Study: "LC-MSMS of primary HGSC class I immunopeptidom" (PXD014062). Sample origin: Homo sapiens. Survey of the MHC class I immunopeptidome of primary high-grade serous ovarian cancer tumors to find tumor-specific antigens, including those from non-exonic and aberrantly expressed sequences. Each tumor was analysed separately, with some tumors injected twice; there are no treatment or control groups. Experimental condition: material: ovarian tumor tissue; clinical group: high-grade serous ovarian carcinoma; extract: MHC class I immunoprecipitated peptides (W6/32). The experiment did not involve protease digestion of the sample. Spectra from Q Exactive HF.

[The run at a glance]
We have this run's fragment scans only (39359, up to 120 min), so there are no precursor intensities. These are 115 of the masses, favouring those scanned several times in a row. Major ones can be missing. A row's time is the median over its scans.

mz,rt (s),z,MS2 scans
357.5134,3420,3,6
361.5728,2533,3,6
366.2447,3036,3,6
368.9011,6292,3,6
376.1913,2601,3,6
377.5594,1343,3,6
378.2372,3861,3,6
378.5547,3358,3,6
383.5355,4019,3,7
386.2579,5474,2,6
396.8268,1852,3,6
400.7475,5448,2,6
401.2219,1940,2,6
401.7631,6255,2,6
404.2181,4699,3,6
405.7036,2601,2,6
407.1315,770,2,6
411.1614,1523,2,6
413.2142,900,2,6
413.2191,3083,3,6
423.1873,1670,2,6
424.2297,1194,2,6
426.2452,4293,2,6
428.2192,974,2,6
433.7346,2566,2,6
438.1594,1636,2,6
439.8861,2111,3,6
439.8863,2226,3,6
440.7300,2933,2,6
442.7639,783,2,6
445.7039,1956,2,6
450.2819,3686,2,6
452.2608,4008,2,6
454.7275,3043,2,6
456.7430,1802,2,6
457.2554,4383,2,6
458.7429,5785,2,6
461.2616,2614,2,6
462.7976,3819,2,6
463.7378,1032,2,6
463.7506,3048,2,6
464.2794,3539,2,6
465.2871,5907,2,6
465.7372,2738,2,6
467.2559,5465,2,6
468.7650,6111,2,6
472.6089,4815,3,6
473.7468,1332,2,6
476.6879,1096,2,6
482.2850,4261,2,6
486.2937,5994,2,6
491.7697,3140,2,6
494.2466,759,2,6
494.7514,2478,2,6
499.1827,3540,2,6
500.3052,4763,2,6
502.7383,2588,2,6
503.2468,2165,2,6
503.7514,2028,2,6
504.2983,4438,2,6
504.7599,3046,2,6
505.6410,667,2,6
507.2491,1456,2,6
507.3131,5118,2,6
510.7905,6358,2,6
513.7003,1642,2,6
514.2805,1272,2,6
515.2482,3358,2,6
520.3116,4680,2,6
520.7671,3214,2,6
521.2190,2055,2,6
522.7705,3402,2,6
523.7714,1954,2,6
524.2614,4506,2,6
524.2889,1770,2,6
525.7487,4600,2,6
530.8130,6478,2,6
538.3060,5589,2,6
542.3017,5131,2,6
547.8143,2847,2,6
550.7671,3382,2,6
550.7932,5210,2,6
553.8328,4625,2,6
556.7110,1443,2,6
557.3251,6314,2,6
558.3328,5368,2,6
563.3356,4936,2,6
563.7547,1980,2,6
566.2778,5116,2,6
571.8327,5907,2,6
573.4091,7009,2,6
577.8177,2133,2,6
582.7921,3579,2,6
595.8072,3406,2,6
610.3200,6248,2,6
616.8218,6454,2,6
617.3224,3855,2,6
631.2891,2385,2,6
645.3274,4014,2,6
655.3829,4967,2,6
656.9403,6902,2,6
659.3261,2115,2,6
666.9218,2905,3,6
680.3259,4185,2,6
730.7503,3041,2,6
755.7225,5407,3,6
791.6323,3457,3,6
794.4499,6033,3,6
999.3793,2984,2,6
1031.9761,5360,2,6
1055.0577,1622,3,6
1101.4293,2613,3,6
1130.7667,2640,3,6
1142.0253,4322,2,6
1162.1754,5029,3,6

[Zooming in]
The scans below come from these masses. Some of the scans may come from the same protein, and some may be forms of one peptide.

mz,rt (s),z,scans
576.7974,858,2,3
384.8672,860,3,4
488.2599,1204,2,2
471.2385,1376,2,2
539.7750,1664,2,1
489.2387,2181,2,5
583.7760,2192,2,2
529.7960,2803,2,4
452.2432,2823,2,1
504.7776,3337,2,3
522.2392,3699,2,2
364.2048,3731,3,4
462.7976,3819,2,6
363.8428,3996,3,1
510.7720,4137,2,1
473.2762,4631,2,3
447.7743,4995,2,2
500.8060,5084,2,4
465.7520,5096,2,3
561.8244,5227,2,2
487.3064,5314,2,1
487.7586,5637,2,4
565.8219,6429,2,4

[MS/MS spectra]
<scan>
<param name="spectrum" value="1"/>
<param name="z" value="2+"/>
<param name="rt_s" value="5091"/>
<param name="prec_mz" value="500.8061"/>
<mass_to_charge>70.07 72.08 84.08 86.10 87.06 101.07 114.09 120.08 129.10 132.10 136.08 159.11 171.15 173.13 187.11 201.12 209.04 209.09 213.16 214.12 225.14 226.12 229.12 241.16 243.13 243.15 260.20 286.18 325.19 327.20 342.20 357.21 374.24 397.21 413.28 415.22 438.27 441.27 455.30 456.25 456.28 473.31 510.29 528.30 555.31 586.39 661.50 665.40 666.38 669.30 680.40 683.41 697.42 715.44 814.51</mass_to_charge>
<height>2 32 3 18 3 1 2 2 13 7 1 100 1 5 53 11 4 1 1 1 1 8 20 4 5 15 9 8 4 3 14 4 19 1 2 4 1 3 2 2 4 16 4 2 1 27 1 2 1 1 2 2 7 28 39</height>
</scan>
Call: SVVELVNKL
Certainty: 0.99
Protein: Apolipoprotein L2 (APOL2, Q9BQE5)
Matched peaks: y1 (132.10), y2 (260.20), y3 (374.24), y4 (473.31), y5 (586.39), y6 (715.44), y7 (814.51), b2 (187.11), b3 (286.18), b4 (415.22), b5 (528.30), y1-H2O (114.09), y3-NH3 (357.21), y4-H2O (455.30), y4-NH3 (456.28), y6-H2O (697.42), b4-H2O (397.21), b5-H2O (510.29), a2 (159.11), internal VE-CO (201.12), internal LV (213.16), internal VN (214.12), internal VE (229.12), internal EL (243.13), internal NK (243.15), internal LVN (327.20), internal VEL (342.20), internal VVEL (441.27), internal ELVN (456.25), immonium V (72.08), immonium K-NH3 (84.08), immonium L/I (86.10), immonium N (87.06)

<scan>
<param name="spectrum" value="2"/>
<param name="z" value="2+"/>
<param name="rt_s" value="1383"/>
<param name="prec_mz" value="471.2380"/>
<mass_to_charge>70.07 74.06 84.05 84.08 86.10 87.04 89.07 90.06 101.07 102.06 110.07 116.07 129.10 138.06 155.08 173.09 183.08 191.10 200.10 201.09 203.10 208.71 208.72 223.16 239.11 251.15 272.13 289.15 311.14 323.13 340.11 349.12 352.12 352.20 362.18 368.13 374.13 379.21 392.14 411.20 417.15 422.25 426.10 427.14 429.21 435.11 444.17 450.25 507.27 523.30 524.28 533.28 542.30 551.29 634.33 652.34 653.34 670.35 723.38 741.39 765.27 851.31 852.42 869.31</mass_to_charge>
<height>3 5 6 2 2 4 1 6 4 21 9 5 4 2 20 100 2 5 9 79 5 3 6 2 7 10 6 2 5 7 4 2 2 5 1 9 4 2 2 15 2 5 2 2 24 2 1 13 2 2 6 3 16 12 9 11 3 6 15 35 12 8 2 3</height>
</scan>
Call: AEAQLHTTA
Certainty: 0.99
Protein: E3 ubiquitin-protein ligase UBR1 (UBR1, Q8IWV7)
Matched peaks: y1 (90.06), y2 (191.10), y4 (429.21), y5 (542.30), y6 (670.35), y7 (741.39), b2 (201.09), b3 (272.13), b8 (852.42), y4-H2O (411.20), y5-H2O (524.28), y6-H2O (652.34), y7-H2O (723.38), b2-H2O (183.08), a2 (173.09), internal AQ (200.10), internal TT (203.10), internal LH-CO (223.16), internal HT (239.11), internal LH (251.15), internal LHT (352.20), internal QLH (379.21), internal AQLH (450.25), immonium T (74.06), immonium E-H2O (84.05), immonium L/I (86.10), immonium Q (101.07), immonium E (102.06), immonium H (110.07)

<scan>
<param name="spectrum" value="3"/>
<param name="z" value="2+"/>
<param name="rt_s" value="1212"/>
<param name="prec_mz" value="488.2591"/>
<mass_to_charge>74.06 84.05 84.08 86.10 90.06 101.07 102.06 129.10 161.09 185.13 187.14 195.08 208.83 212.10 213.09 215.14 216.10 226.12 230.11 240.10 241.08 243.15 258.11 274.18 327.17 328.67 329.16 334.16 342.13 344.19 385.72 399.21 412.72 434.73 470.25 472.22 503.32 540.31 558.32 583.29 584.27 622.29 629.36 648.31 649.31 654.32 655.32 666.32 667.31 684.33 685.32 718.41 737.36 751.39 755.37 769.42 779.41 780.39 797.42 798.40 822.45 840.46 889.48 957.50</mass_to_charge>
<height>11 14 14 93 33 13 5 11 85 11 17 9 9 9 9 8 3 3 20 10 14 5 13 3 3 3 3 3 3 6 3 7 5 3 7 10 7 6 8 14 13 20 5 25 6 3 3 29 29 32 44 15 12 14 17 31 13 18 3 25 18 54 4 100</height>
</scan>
Call: QETNKTIAA
Certainty: 0.99
Protein: t-SNARE domain-containing protein 1 (TSNARE1, Q96NA8)
Matched peaks: y1 (90.06), y2 (161.09), y3 (274.18), y5 (503.32), y7 (718.41), b2 (258.11), b2-H2O (240.10), b2-NH3 (241.08), b3-NH3 (342.13), b5-H2O (583.29), b5-NH3 (584.27), b6-H2O (684.33), b6-NH3 (685.32), b7-H2O (797.42), b7-NH3 (798.40), b7-H2O^2+ (399.21), b8-H2O^2+ (434.73), a1 (101.07), a2 (230.11), internal IA (185.13), internal TI-CO (187.14), internal TI (215.14), internal TN (216.10), internal NK (243.15), internal TNK (344.19), immonium T (74.06), immonium E-H2O (84.05), immonium K-NH3 (84.08), immonium L/I (86.10), immonium E (102.06)

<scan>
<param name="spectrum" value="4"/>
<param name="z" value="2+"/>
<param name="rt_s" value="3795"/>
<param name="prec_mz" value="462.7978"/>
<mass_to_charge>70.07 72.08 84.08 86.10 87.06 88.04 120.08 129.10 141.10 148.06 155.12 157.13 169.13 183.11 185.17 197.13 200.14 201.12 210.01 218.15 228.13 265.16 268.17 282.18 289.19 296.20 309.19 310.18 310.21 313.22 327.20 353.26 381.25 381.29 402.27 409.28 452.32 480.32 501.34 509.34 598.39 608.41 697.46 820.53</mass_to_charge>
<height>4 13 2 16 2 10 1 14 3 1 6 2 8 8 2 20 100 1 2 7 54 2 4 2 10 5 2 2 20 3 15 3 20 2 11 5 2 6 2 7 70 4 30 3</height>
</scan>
Call: NIVPVIAKA
Certainty: 0.99
Protein: Septin-2 (SEPTIN2, Q15019) (or a close relative)
Matched peaks: y2 (218.15), y3 (289.19), y4 (402.27), y5 (501.34), y6 (598.39), y7 (697.46), b2 (228.13), b3 (327.20), y2-NH3 (201.12), b3-H2O (309.19), b3-NH3 (310.18), a1 (87.06), a2 (200.14), internal VP-CO (169.13), internal VP (197.13), internal VPV (296.20), internal IVP (310.21), internal IAK (313.22), internal PVIA (381.25), internal IVPV (409.28), internal PVIAK (509.34), immonium P (70.07), immonium V (72.08), immonium K-NH3 (84.08), immonium L/I (86.10)

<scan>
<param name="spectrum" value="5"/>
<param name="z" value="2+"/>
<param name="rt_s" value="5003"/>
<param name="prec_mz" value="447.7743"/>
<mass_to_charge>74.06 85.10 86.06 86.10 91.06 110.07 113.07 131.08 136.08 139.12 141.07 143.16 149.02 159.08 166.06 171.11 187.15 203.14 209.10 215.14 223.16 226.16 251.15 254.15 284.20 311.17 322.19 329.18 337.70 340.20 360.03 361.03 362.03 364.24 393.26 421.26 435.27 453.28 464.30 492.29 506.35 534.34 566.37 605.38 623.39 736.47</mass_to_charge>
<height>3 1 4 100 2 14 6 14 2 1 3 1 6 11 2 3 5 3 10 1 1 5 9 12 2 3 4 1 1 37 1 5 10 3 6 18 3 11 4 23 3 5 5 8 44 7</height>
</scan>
Call: GTIGLIHAI
Certainty: 0.99
Protein: Ubiquitin carboxyl-terminal hydrolase isozyme L3 (UCHL3, P15374)
Matched peaks: y2 (203.14), y3 (340.20), y4 (453.28), y5 (566.37), y6 (623.39), y7 (736.47), b2 (159.08), b4 (329.18), y3-H2O (322.19), y4-H2O (435.27), b2-H2O (141.07), b3-H2O (254.15), b4-H2O (311.17), b7-H2O^2+ (337.70), a2 (131.08), internal IG (171.11), internal TI-CO (187.15), internal HA (209.10), internal TI (215.14), internal IH-CO (223.16), internal IH (251.15), internal IGL (284.20), internal LIH (364.24), internal GLIH (421.26), immonium T (74.06), immonium L/I (86.10), immonium H (110.07)

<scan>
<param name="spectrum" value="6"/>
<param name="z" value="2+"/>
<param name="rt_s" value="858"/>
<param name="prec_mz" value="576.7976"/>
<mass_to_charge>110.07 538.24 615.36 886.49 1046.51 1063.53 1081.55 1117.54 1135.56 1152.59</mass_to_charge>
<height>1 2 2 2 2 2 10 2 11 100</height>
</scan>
Call: HERDRQLQA
Certainty: 0.90
Protein: Lymphocyte-specific protein 1 (LSP1, P33241)
Matched peaks: y5 (615.36), y7 (886.49), b4 (538.24), b8 (1063.53), b8-NH3 (1046.51), precursor (1152.59), immonium H (110.07)

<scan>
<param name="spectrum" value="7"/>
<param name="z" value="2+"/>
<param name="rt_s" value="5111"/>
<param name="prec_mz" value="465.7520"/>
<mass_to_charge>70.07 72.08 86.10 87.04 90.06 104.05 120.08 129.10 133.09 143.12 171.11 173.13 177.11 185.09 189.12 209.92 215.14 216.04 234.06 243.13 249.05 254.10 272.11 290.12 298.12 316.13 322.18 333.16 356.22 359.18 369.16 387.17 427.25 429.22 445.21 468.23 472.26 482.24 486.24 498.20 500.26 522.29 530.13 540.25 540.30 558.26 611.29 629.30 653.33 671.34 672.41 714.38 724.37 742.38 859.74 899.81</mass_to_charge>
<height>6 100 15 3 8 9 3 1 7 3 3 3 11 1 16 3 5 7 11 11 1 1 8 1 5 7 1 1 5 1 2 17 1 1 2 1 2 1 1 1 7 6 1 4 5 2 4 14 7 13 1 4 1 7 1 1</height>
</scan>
Call: IELPSMAVA
Certainty: 0.99
Protein: Lymphocyte-specific protein 1 (LSP1, P33241)
Matched peaks: y1 (90.06), y2 (189.12), b2 (243.13), b3 (356.22), b5 (540.30), b6 (671.34), b7 (742.38), y2-H2O (171.11), b5-H2O (522.29), b6-H2O (653.33), b7-H2O (724.37), a2 (215.14), a7 (714.38), internal PS (185.09), internal SMA-H2O (272.11), internal SMA (290.12), internal PSM-H2O (298.12), internal PSM (316.13), internal PSMA (387.17), internal LPSM (429.22), internal PSMAV (486.24), immonium P (70.07), immonium V (72.08), immonium L/I (86.10), immonium M (104.05)

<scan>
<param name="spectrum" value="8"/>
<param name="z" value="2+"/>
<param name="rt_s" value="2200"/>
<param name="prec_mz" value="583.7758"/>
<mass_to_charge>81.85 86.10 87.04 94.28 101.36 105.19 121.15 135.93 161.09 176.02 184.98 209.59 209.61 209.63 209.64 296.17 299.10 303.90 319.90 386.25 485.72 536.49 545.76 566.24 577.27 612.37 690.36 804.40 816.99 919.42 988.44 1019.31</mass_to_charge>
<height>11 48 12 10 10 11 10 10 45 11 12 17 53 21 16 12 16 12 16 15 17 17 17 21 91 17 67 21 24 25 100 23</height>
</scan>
Call: REYQLNDSAA
Certainty: 0.99
Protein: Guanine nucleotide-binding protein G(i) subunit alpha-1 (GNAI1, P63096) (or a close relative)
Matched peaks: y2 (161.09), b4 (577.27), b5 (690.36), b6 (804.40), b7 (919.42), b8-H2O (988.44), immonium L/I (86.10)

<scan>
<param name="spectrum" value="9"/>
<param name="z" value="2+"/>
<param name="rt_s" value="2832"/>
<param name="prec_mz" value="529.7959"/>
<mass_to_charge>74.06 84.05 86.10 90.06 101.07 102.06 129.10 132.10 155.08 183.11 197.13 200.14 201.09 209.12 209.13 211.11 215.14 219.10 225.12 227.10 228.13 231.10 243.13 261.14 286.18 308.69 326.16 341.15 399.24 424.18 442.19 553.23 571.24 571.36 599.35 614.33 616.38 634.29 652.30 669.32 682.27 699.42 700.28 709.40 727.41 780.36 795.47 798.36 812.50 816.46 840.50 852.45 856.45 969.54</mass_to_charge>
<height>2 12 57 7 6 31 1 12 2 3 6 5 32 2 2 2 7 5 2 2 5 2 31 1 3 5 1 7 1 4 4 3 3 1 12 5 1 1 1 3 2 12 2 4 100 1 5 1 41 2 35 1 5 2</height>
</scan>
Call: IERTVQIEA
Certainty: 0.99
Protein: Septin-2 (SEPTIN2, Q15019)
Matched peaks: y1 (90.06), y2 (219.10), y7 (816.46), b2 (243.13), b3 (399.24), b5 (599.35), b6 (727.41), b7 (840.50), b8 (969.54), y2-H2O (201.09), b2-H2O (225.12), b6-H2O (709.40), a2 (215.14), a5 (571.36), a6 (699.42), a7 (812.50), internal VQ-CO (200.14), internal VQ (228.13), immonium T (74.06), immonium E-H2O (84.05), immonium L/I (86.10), immonium Q (101.07), immonium E (102.06)

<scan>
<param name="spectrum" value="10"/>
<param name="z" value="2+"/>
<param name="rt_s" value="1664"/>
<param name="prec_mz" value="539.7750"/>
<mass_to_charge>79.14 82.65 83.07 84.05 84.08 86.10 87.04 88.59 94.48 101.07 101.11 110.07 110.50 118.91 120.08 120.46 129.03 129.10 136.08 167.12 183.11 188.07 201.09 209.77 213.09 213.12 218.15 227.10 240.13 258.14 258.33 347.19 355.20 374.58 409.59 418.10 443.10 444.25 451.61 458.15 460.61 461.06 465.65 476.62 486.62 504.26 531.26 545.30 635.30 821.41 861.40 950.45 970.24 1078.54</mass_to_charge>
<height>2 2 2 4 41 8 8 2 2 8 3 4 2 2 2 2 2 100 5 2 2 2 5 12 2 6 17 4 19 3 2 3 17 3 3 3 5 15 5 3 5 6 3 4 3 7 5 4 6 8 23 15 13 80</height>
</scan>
Call: KEFETPEKA
Certainty: 0.99
Protein: Nucleolar protein 58 (NOP58, Q9Y2X3)
Matched peaks: y2 (218.15), y3 (347.19), y4 (444.25), y5 (545.30), y7 (821.41), y8 (950.45), b2 (258.14), b5 (635.30), b7 (861.40), b2-H2O (240.13), a1 (101.11), precursor-NH3^2+ (531.26), precursor (1078.54), internal PEK (355.20), immonium E-H2O (84.05), immonium K-NH3 (84.08), immonium F (120.08)

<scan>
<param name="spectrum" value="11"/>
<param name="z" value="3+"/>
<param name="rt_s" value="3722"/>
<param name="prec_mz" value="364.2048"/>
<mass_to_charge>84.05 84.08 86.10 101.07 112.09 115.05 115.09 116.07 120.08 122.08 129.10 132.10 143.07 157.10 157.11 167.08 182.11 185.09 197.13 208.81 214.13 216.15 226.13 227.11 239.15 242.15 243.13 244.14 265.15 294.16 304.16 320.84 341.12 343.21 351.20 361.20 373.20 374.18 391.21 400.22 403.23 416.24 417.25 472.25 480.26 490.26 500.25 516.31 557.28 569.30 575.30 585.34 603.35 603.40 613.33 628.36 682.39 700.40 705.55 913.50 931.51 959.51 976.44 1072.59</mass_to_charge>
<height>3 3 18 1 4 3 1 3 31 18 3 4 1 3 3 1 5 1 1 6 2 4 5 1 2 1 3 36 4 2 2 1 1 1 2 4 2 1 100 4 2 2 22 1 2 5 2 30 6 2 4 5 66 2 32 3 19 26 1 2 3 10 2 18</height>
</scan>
Call: RSFPSVREL
Certainty: 0.99
Protein: Non-receptor tyrosine-protein kinase TYK2 (TYK2, P29597)
Matched peaks: y1 (132.10), y3 (417.25), y4 (516.31), y5 (603.35), y6 (700.40), b2 (244.14), b3 (391.21), b5 (575.30), b8 (959.51), b8^2+ (480.26), y2-H2O (243.13), y3-NH3 (400.22), y5-H2O (585.34), y6-H2O (682.39), b2-H2O (226.13), b2-NH3 (227.11), b3-H2O (373.20), b3-NH3 (374.18), b5-H2O (557.28), a2 (216.15), a8 (931.51), internal PS-CO (157.10), internal PS-H2O (167.08), internal PS (185.09), internal SVR (343.21), internal SVRE (472.25), internal PSVRE (569.30), immonium E-H2O (84.05), immonium L/I (86.10), immonium R-NH3 (112.09), immonium F (120.08)

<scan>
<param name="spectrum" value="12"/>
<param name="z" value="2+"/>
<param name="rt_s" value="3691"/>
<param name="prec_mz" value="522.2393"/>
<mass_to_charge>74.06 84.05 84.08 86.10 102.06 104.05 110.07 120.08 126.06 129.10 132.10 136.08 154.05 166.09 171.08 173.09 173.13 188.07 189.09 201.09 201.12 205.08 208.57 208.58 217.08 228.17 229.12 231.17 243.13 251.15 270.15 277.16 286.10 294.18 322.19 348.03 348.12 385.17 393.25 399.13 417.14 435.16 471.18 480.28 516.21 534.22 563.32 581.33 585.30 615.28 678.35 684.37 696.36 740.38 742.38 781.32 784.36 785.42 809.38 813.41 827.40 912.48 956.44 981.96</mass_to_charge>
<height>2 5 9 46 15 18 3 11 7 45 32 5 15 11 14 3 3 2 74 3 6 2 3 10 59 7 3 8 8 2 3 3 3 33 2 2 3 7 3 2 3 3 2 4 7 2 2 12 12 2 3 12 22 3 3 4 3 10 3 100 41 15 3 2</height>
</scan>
Call: SEMDTSVKF
Certainty: 0.99
Protein: Integrin alpha-V (ITGAV, P06756)
Matched peaks: y1 (166.09), y2 (294.18), y3 (393.25), y4 (480.28), y5 (581.33), y6 (696.36), y7 (827.40), y8 (956.44), b2 (217.08), b3 (348.12), y2-NH3 (277.16), y5-H2O (563.32), y6-H2O (678.35), y7-H2O (809.38), a2 (189.09), internal MDTS (435.16), immonium T (74.06), immonium E-H2O (84.05), immonium K-NH3 (84.08), immonium E (102.06), immonium M (104.05), immonium F (120.08)
Probably co-isolated: AVREEVEVL/2 at m/z 522.29, with y1 (132.10), y2 (231.17), b5 (585.30), b6 (684.37), b7 (813.41), b8 (912.48)

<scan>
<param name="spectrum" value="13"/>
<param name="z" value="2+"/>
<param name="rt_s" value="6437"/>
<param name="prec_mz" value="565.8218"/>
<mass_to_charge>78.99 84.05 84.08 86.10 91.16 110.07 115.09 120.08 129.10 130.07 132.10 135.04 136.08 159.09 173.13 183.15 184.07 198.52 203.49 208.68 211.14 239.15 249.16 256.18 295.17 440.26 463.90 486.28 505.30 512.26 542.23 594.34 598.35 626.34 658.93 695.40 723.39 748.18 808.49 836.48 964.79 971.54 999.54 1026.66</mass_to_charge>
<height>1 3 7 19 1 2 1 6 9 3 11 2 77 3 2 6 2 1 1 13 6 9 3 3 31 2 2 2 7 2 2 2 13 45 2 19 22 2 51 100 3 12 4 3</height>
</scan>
Call: VRPSWPLYL
Certainty: 0.99
Protein: IgGFc-binding protein (FCGBP, Q9Y6R7)
Matched peaks: y1 (132.10), y2 (295.17), y4 (505.30), b2 (256.18), b4 (440.26), b5 (626.34), b6 (723.39), b7 (836.48), b8 (999.54), b2-NH3 (239.15), a5 (598.35), a6 (695.40), a7 (808.49), a8 (971.54), internal PL-CO (183.15), internal PL (211.14), immonium L/I (86.10), immonium Y (136.08), immonium W (159.09)

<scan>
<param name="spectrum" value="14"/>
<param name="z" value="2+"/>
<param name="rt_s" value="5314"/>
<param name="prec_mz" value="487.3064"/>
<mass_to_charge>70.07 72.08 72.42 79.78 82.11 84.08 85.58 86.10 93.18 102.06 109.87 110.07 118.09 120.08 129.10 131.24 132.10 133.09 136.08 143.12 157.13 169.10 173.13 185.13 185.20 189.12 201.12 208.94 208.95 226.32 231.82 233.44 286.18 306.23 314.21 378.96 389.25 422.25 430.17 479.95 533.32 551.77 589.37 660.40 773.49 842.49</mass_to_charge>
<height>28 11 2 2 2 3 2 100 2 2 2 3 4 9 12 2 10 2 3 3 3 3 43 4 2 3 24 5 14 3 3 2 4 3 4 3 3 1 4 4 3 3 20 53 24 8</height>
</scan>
Call: SLIATVTRL
Certainty: 0.98
Protein: Dedicator of cytokinesis protein 4 (DOCK4, Q8N1I0)
Matched peaks: y1 (132.10), y3 (389.25), y5 (589.37), y6 (660.40), y7 (773.49), b2 (201.12), b3 (314.21), y5-H2O^2+ (286.18), a2 (173.13), internal IA-CO (157.13), internal IA (185.13), immonium V (72.08), immonium L/I (86.10)

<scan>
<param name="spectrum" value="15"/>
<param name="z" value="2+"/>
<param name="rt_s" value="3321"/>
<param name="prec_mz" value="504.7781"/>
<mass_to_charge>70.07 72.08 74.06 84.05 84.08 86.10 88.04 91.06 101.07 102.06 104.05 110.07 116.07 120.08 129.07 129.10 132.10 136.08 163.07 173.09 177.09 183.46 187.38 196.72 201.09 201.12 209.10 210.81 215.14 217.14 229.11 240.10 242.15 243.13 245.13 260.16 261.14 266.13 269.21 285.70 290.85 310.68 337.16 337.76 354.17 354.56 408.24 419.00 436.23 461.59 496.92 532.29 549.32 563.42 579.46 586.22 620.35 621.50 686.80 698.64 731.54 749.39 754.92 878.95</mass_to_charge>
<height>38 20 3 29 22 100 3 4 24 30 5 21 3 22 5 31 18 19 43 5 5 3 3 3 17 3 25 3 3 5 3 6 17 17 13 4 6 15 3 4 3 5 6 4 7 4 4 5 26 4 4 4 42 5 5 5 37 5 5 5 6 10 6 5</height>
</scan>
Call: HQAVIAEQL
Certainty: 0.99
Protein: Conserved oligomeric Golgi complex subunit 5 (COG5, Q9UP83)
Matched peaks: y1 (132.10), y2 (260.16), b2 (266.13), b3 (337.16), b4 (436.23), b5 (549.32), b6 (620.35), b6^2+ (310.68), b7 (749.39), y2-H2O (242.15), y2-NH3 (243.13), b5-NH3 (532.29), a4 (408.24), immonium V (72.08), immonium E-H2O (84.05), immonium L/I (86.10), immonium Q (101.07), immonium E (102.06), immonium H (110.07)

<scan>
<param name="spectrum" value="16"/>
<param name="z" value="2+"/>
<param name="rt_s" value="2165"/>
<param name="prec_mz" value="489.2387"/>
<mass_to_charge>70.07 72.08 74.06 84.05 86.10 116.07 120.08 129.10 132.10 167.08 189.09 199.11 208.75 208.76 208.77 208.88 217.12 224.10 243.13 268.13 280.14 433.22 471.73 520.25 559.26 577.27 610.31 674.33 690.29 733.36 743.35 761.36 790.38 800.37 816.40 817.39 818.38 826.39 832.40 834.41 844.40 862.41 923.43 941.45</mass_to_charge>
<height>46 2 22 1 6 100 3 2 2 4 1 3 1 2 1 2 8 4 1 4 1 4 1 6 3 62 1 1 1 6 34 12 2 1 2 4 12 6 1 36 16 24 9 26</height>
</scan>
Call: REFSGPSTP
Certainty: 0.99
Protein: Neuroblast differentiation-associated protein AHNAK (AHNAK, Q09666)
Matched peaks: y1 (116.07), y2 (217.12), b3 (433.22), b4 (520.25), b5 (577.27), b6 (674.33), b7 (761.36), b8 (862.41), y2-H2O (199.11), b5-H2O (559.26), b5-H2O^2+ (280.14), b7-H2O (743.35), b8-H2O (844.40), a7 (733.36), a8 (834.41), internal ST (189.09), immonium P (70.07), immonium T (74.06), immonium E-H2O (84.05), immonium F (120.08)

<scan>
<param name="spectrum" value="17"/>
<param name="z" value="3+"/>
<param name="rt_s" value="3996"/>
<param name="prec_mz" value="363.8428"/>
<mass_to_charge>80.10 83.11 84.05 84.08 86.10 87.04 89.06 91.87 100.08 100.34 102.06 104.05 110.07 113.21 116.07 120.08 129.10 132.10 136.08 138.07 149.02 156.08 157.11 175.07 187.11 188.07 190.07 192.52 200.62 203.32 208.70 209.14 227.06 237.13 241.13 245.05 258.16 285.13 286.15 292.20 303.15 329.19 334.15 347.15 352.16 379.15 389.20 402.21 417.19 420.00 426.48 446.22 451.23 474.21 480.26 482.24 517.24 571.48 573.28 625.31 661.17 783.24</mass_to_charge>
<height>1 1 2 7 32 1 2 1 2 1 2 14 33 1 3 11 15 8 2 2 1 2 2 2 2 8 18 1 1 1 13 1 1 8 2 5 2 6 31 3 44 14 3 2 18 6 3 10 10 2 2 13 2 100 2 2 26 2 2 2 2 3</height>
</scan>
Call: REMGVDVHF
Certainty: 0.99
Protein: Neuroblast differentiation-associated protein AHNAK (AHNAK, Q09666)
Matched peaks: y2 (303.15), y3 (402.21), y4 (517.24), b2 (286.15), b3 (417.19), b4 (474.21), b5 (573.28), y2-H2O (285.13), a2 (258.16), a3 (389.20), a4 (446.22), internal VH-CO (209.14), internal VH (237.13), internal DVH (352.16), internal VDVH (451.23), immonium E-H2O (84.05), immonium E (102.06), immonium M (104.05), immonium H (110.07), immonium F (120.08)

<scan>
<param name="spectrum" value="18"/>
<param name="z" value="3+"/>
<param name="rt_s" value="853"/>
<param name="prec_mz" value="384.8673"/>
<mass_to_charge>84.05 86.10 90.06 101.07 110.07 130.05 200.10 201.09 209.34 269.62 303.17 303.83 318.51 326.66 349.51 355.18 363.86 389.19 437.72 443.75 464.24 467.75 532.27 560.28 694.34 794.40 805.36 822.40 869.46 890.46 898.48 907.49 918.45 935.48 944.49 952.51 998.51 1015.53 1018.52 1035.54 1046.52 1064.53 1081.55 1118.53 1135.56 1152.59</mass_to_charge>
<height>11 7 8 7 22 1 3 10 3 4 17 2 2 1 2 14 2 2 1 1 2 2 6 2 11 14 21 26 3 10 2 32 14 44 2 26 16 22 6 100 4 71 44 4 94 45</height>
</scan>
Call: HERDRQLQA
Certainty: 0.99
Protein: Lymphocyte-specific protein 1 (LSP1, P33241)
Matched peaks: y1 (90.06), y7^2+ (443.75), y8 (1015.53), b4^2+ (269.62), b5 (694.34), b6 (822.40), b7 (935.48), b8^2+ (532.27), y2-H2O (200.10), y2-NH3 (201.09), y7-NH3 (869.46), y8-NH3 (998.51), b6-NH3 (805.36), b7-NH3 (918.45), b8-NH3 (1046.52), a6 (794.40), a7 (907.49), precursor (1152.59), immonium E-H2O (84.05), immonium L/I (86.10), immonium Q (101.07), immonium H (110.07)

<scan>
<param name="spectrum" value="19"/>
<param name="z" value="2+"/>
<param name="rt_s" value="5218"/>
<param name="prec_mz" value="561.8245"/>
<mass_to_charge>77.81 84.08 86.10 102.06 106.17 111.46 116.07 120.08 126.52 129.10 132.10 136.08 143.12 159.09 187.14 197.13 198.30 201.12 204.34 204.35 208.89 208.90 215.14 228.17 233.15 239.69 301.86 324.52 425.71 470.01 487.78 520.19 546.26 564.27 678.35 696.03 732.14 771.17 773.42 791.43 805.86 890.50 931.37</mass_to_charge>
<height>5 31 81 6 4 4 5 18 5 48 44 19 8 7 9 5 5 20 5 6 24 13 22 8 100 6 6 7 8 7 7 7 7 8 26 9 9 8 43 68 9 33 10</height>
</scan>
Call: KVFTDSIVTL
Certainty: 0.99
Protein: Dynein axonemal heavy chain 7 (DNAH7, Q8WXX0)
Matched peaks: y1 (132.10), y2 (233.15), b2 (228.17), b6 (678.35), b7 (791.43), b8 (890.50), y2-H2O (215.14), b7-H2O (773.42), internal SI (201.12), immonium K-NH3 (84.08), immonium L/I (86.10), immonium F (120.08)

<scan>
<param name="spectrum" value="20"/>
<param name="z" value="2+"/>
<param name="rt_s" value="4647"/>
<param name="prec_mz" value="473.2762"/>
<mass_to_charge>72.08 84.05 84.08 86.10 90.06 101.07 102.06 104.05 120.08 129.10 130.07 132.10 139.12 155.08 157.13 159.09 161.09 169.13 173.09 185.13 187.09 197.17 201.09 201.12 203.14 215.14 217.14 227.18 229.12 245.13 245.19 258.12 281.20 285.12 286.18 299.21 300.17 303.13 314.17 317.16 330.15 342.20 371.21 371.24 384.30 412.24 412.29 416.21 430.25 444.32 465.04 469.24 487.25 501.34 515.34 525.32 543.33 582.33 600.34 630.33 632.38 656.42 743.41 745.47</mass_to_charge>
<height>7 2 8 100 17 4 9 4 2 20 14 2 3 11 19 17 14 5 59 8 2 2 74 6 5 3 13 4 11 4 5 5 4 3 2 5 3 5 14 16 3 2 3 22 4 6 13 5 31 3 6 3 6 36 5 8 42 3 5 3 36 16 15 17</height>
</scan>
Call: DIICGKLLA
Certainty: 0.99
Protein: Dynein axonemal heavy chain 7 (DNAH7, Q8WXX0)
Matched peaks: y1 (90.06), y2 (203.14), y4 (444.32), y5 (501.34), b2 (229.12), b3 (342.20), b6 (630.33), b7 (743.41), y2-H2O (185.13), a2 (201.12), internal GKL (299.21), internal GKLL (412.29), immonium K-NH3 (84.08), immonium L/I (86.10)

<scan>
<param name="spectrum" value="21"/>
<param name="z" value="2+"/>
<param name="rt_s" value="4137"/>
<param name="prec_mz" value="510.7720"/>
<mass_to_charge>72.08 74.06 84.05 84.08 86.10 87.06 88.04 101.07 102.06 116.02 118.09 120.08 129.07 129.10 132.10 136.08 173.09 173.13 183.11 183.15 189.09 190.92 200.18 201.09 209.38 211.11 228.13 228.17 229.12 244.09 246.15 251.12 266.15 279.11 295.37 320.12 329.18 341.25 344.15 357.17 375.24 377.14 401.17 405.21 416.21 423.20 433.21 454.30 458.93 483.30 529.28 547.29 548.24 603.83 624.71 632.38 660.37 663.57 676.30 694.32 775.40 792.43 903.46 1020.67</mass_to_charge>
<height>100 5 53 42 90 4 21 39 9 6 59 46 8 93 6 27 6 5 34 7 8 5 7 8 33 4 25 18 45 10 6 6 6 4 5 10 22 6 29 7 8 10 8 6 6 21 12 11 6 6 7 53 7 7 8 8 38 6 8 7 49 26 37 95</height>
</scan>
Call: KVFGDLDQV
Certainty: 0.99
Protein: Olfactomedin-like protein 2A (OLFML2A, Q68BL7)
Matched peaks: y1 (118.09), y2 (246.15), b2 (228.17), b3 (375.24), b5 (547.29), b6 (660.37), b7 (775.40), b8 (903.46), y2-H2O (228.13), y2-NH3 (229.12), y3-NH3 (344.15), b5-H2O (529.28), a2 (200.18), a6 (632.38), internal DQ (244.09), internal FGD (320.12), internal LDQ (357.17), internal GDLD (401.17), internal FGDL (433.21), immonium V (72.08), immonium Q-NH3 (84.05), immonium K-NH3 (84.08), immonium L/I (86.10), immonium D (88.04), immonium Q (101.07), immonium F (120.08)

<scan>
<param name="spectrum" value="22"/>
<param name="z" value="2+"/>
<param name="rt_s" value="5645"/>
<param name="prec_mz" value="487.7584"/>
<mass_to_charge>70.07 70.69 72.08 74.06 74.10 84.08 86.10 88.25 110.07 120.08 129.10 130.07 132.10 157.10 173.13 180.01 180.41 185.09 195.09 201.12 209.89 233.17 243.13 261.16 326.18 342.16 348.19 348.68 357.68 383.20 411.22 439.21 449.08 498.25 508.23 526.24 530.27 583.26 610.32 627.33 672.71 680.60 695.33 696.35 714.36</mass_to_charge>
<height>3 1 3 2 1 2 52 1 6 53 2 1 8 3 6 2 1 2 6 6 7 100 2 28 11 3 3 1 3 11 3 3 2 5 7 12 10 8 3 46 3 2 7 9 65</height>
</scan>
Call: FISPFGHGL
Certainty: 0.99
Protein: Septin-2 (SEPTIN2, Q15019) (or a close relative)
Matched peaks: y1 (132.10), y3 (326.18), y4 (383.20), y5 (530.27), y6 (627.33), y7 (714.36), y7^2+ (357.68), b2 (261.16), b3 (348.19), y7-H2O (696.35), y7-H2O^2+ (348.68), a2 (233.17), internal SP-CO (157.10), internal IS-CO (173.13), internal SP (185.09), internal GH (195.09), internal IS (201.12), internal FGH (342.16), internal PFGH (439.21), immonium P (70.07), immonium L/I (86.10), immonium H (110.07), immonium F (120.08)

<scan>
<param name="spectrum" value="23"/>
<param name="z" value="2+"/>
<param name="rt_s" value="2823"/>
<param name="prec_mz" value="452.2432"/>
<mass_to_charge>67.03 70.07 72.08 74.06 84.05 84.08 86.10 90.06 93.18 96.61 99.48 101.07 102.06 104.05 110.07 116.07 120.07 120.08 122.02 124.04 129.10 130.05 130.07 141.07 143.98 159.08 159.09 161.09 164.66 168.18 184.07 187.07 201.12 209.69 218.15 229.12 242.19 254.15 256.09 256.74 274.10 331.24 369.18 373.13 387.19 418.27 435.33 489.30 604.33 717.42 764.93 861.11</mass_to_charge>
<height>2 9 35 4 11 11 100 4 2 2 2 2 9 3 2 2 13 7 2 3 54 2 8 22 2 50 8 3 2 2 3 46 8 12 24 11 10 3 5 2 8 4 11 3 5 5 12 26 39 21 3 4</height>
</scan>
Call: GEIDASLKA
Certainty: 0.99
Protein: Neuroblast differentiation-associated protein AHNAK (AHNAK, Q09666)
Matched peaks: y1 (90.06), y2 (218.15), y3 (331.24), y4 (418.27), y5 (489.30), y6 (604.33), y7 (717.42), b2 (187.07), y2-NH3 (201.12), a2 (159.08), internal ID (229.12), internal LK (242.19), internal DAS-H2O (256.09), internal DAS (274.10), internal IDAS (387.19), immonium E-H2O (84.05), immonium K-NH3 (84.08), immonium L/I (86.10), immonium E (102.06)

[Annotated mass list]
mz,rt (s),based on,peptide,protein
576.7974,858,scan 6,HERDRQLQA,LSP1
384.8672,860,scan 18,HERDRQLQA,LSP1
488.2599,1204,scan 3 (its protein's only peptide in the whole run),QETNKTIAA,TSNARE1 (rests on one peptide)
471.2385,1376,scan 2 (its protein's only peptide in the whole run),AEAQLHTTA,UBR1 (rests on one peptide)
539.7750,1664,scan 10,KEFETPEKA,NOP58
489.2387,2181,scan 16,REFSGPSTP,AHNAK
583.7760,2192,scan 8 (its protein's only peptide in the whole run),REYQLNDSAA,GNAI1 (or a close relative) (rests on one peptide)
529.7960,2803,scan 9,IERTVQIEA,SEPTIN2
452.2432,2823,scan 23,GEIDASLKA,AHNAK
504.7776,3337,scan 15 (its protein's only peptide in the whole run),HQAVIAEQL,COG5 (rests on one peptide)
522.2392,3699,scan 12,SEMDTSVKF,ITGAV
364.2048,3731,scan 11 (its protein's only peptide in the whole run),RSFPSVREL,TYK2 (rests on one peptide)
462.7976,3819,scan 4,NIVPVIAKA,SEPTIN2 (or a close relative)
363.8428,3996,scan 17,REMGVDVHF,AHNAK
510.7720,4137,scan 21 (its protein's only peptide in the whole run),KVFGDLDQV,OLFML2A (rests on one peptide)
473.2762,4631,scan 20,DIICGKLLA,DNAH7
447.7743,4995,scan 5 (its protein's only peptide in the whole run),GTIGLIHAI,UCHL3 (rests on one peptide)
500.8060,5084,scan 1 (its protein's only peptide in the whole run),SVVELVNKL,APOL2 (rests on one peptide)
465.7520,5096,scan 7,IELPSMAVA,LSP1
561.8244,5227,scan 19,KVFTDSIVTL,DNAH7
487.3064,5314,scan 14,SLIATVTRL,DOCK4
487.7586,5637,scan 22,FISPFGHGL,SEPTIN2 (or a close relative)
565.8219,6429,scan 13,VRPSWPLYL,FCGBP

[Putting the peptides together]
- Scans 4, 9 and 22: 3 peptides of Septin-2 (SEPTIN2, Q15019). These scans cover residues 75-83, 152-160 and 176-184 of its 361 residues. 2 of the peptides could also come from a close relative.
- Scans 6, 7 and 18: 2 peptides of Lymphocyte-specific protein 1 (LSP1, P33241). These scans cover residues 38-46 and 253-261 of its 339 residues.
- Scans 16, 17 and 23: 3 peptides of Neuroblast differentiation-associated protein AHNAK (AHNAK, Q09666). These scans cover residues 5049-5057, 5676-5684 and 5787-5795 of its 5890 residues.
- Scans 19 and 20: 2 peptides of Dynein axonemal heavy chain 7 (DNAH7, Q8WXX0). These scans cover residues 197-206 and 565-573 of its 4024 residues.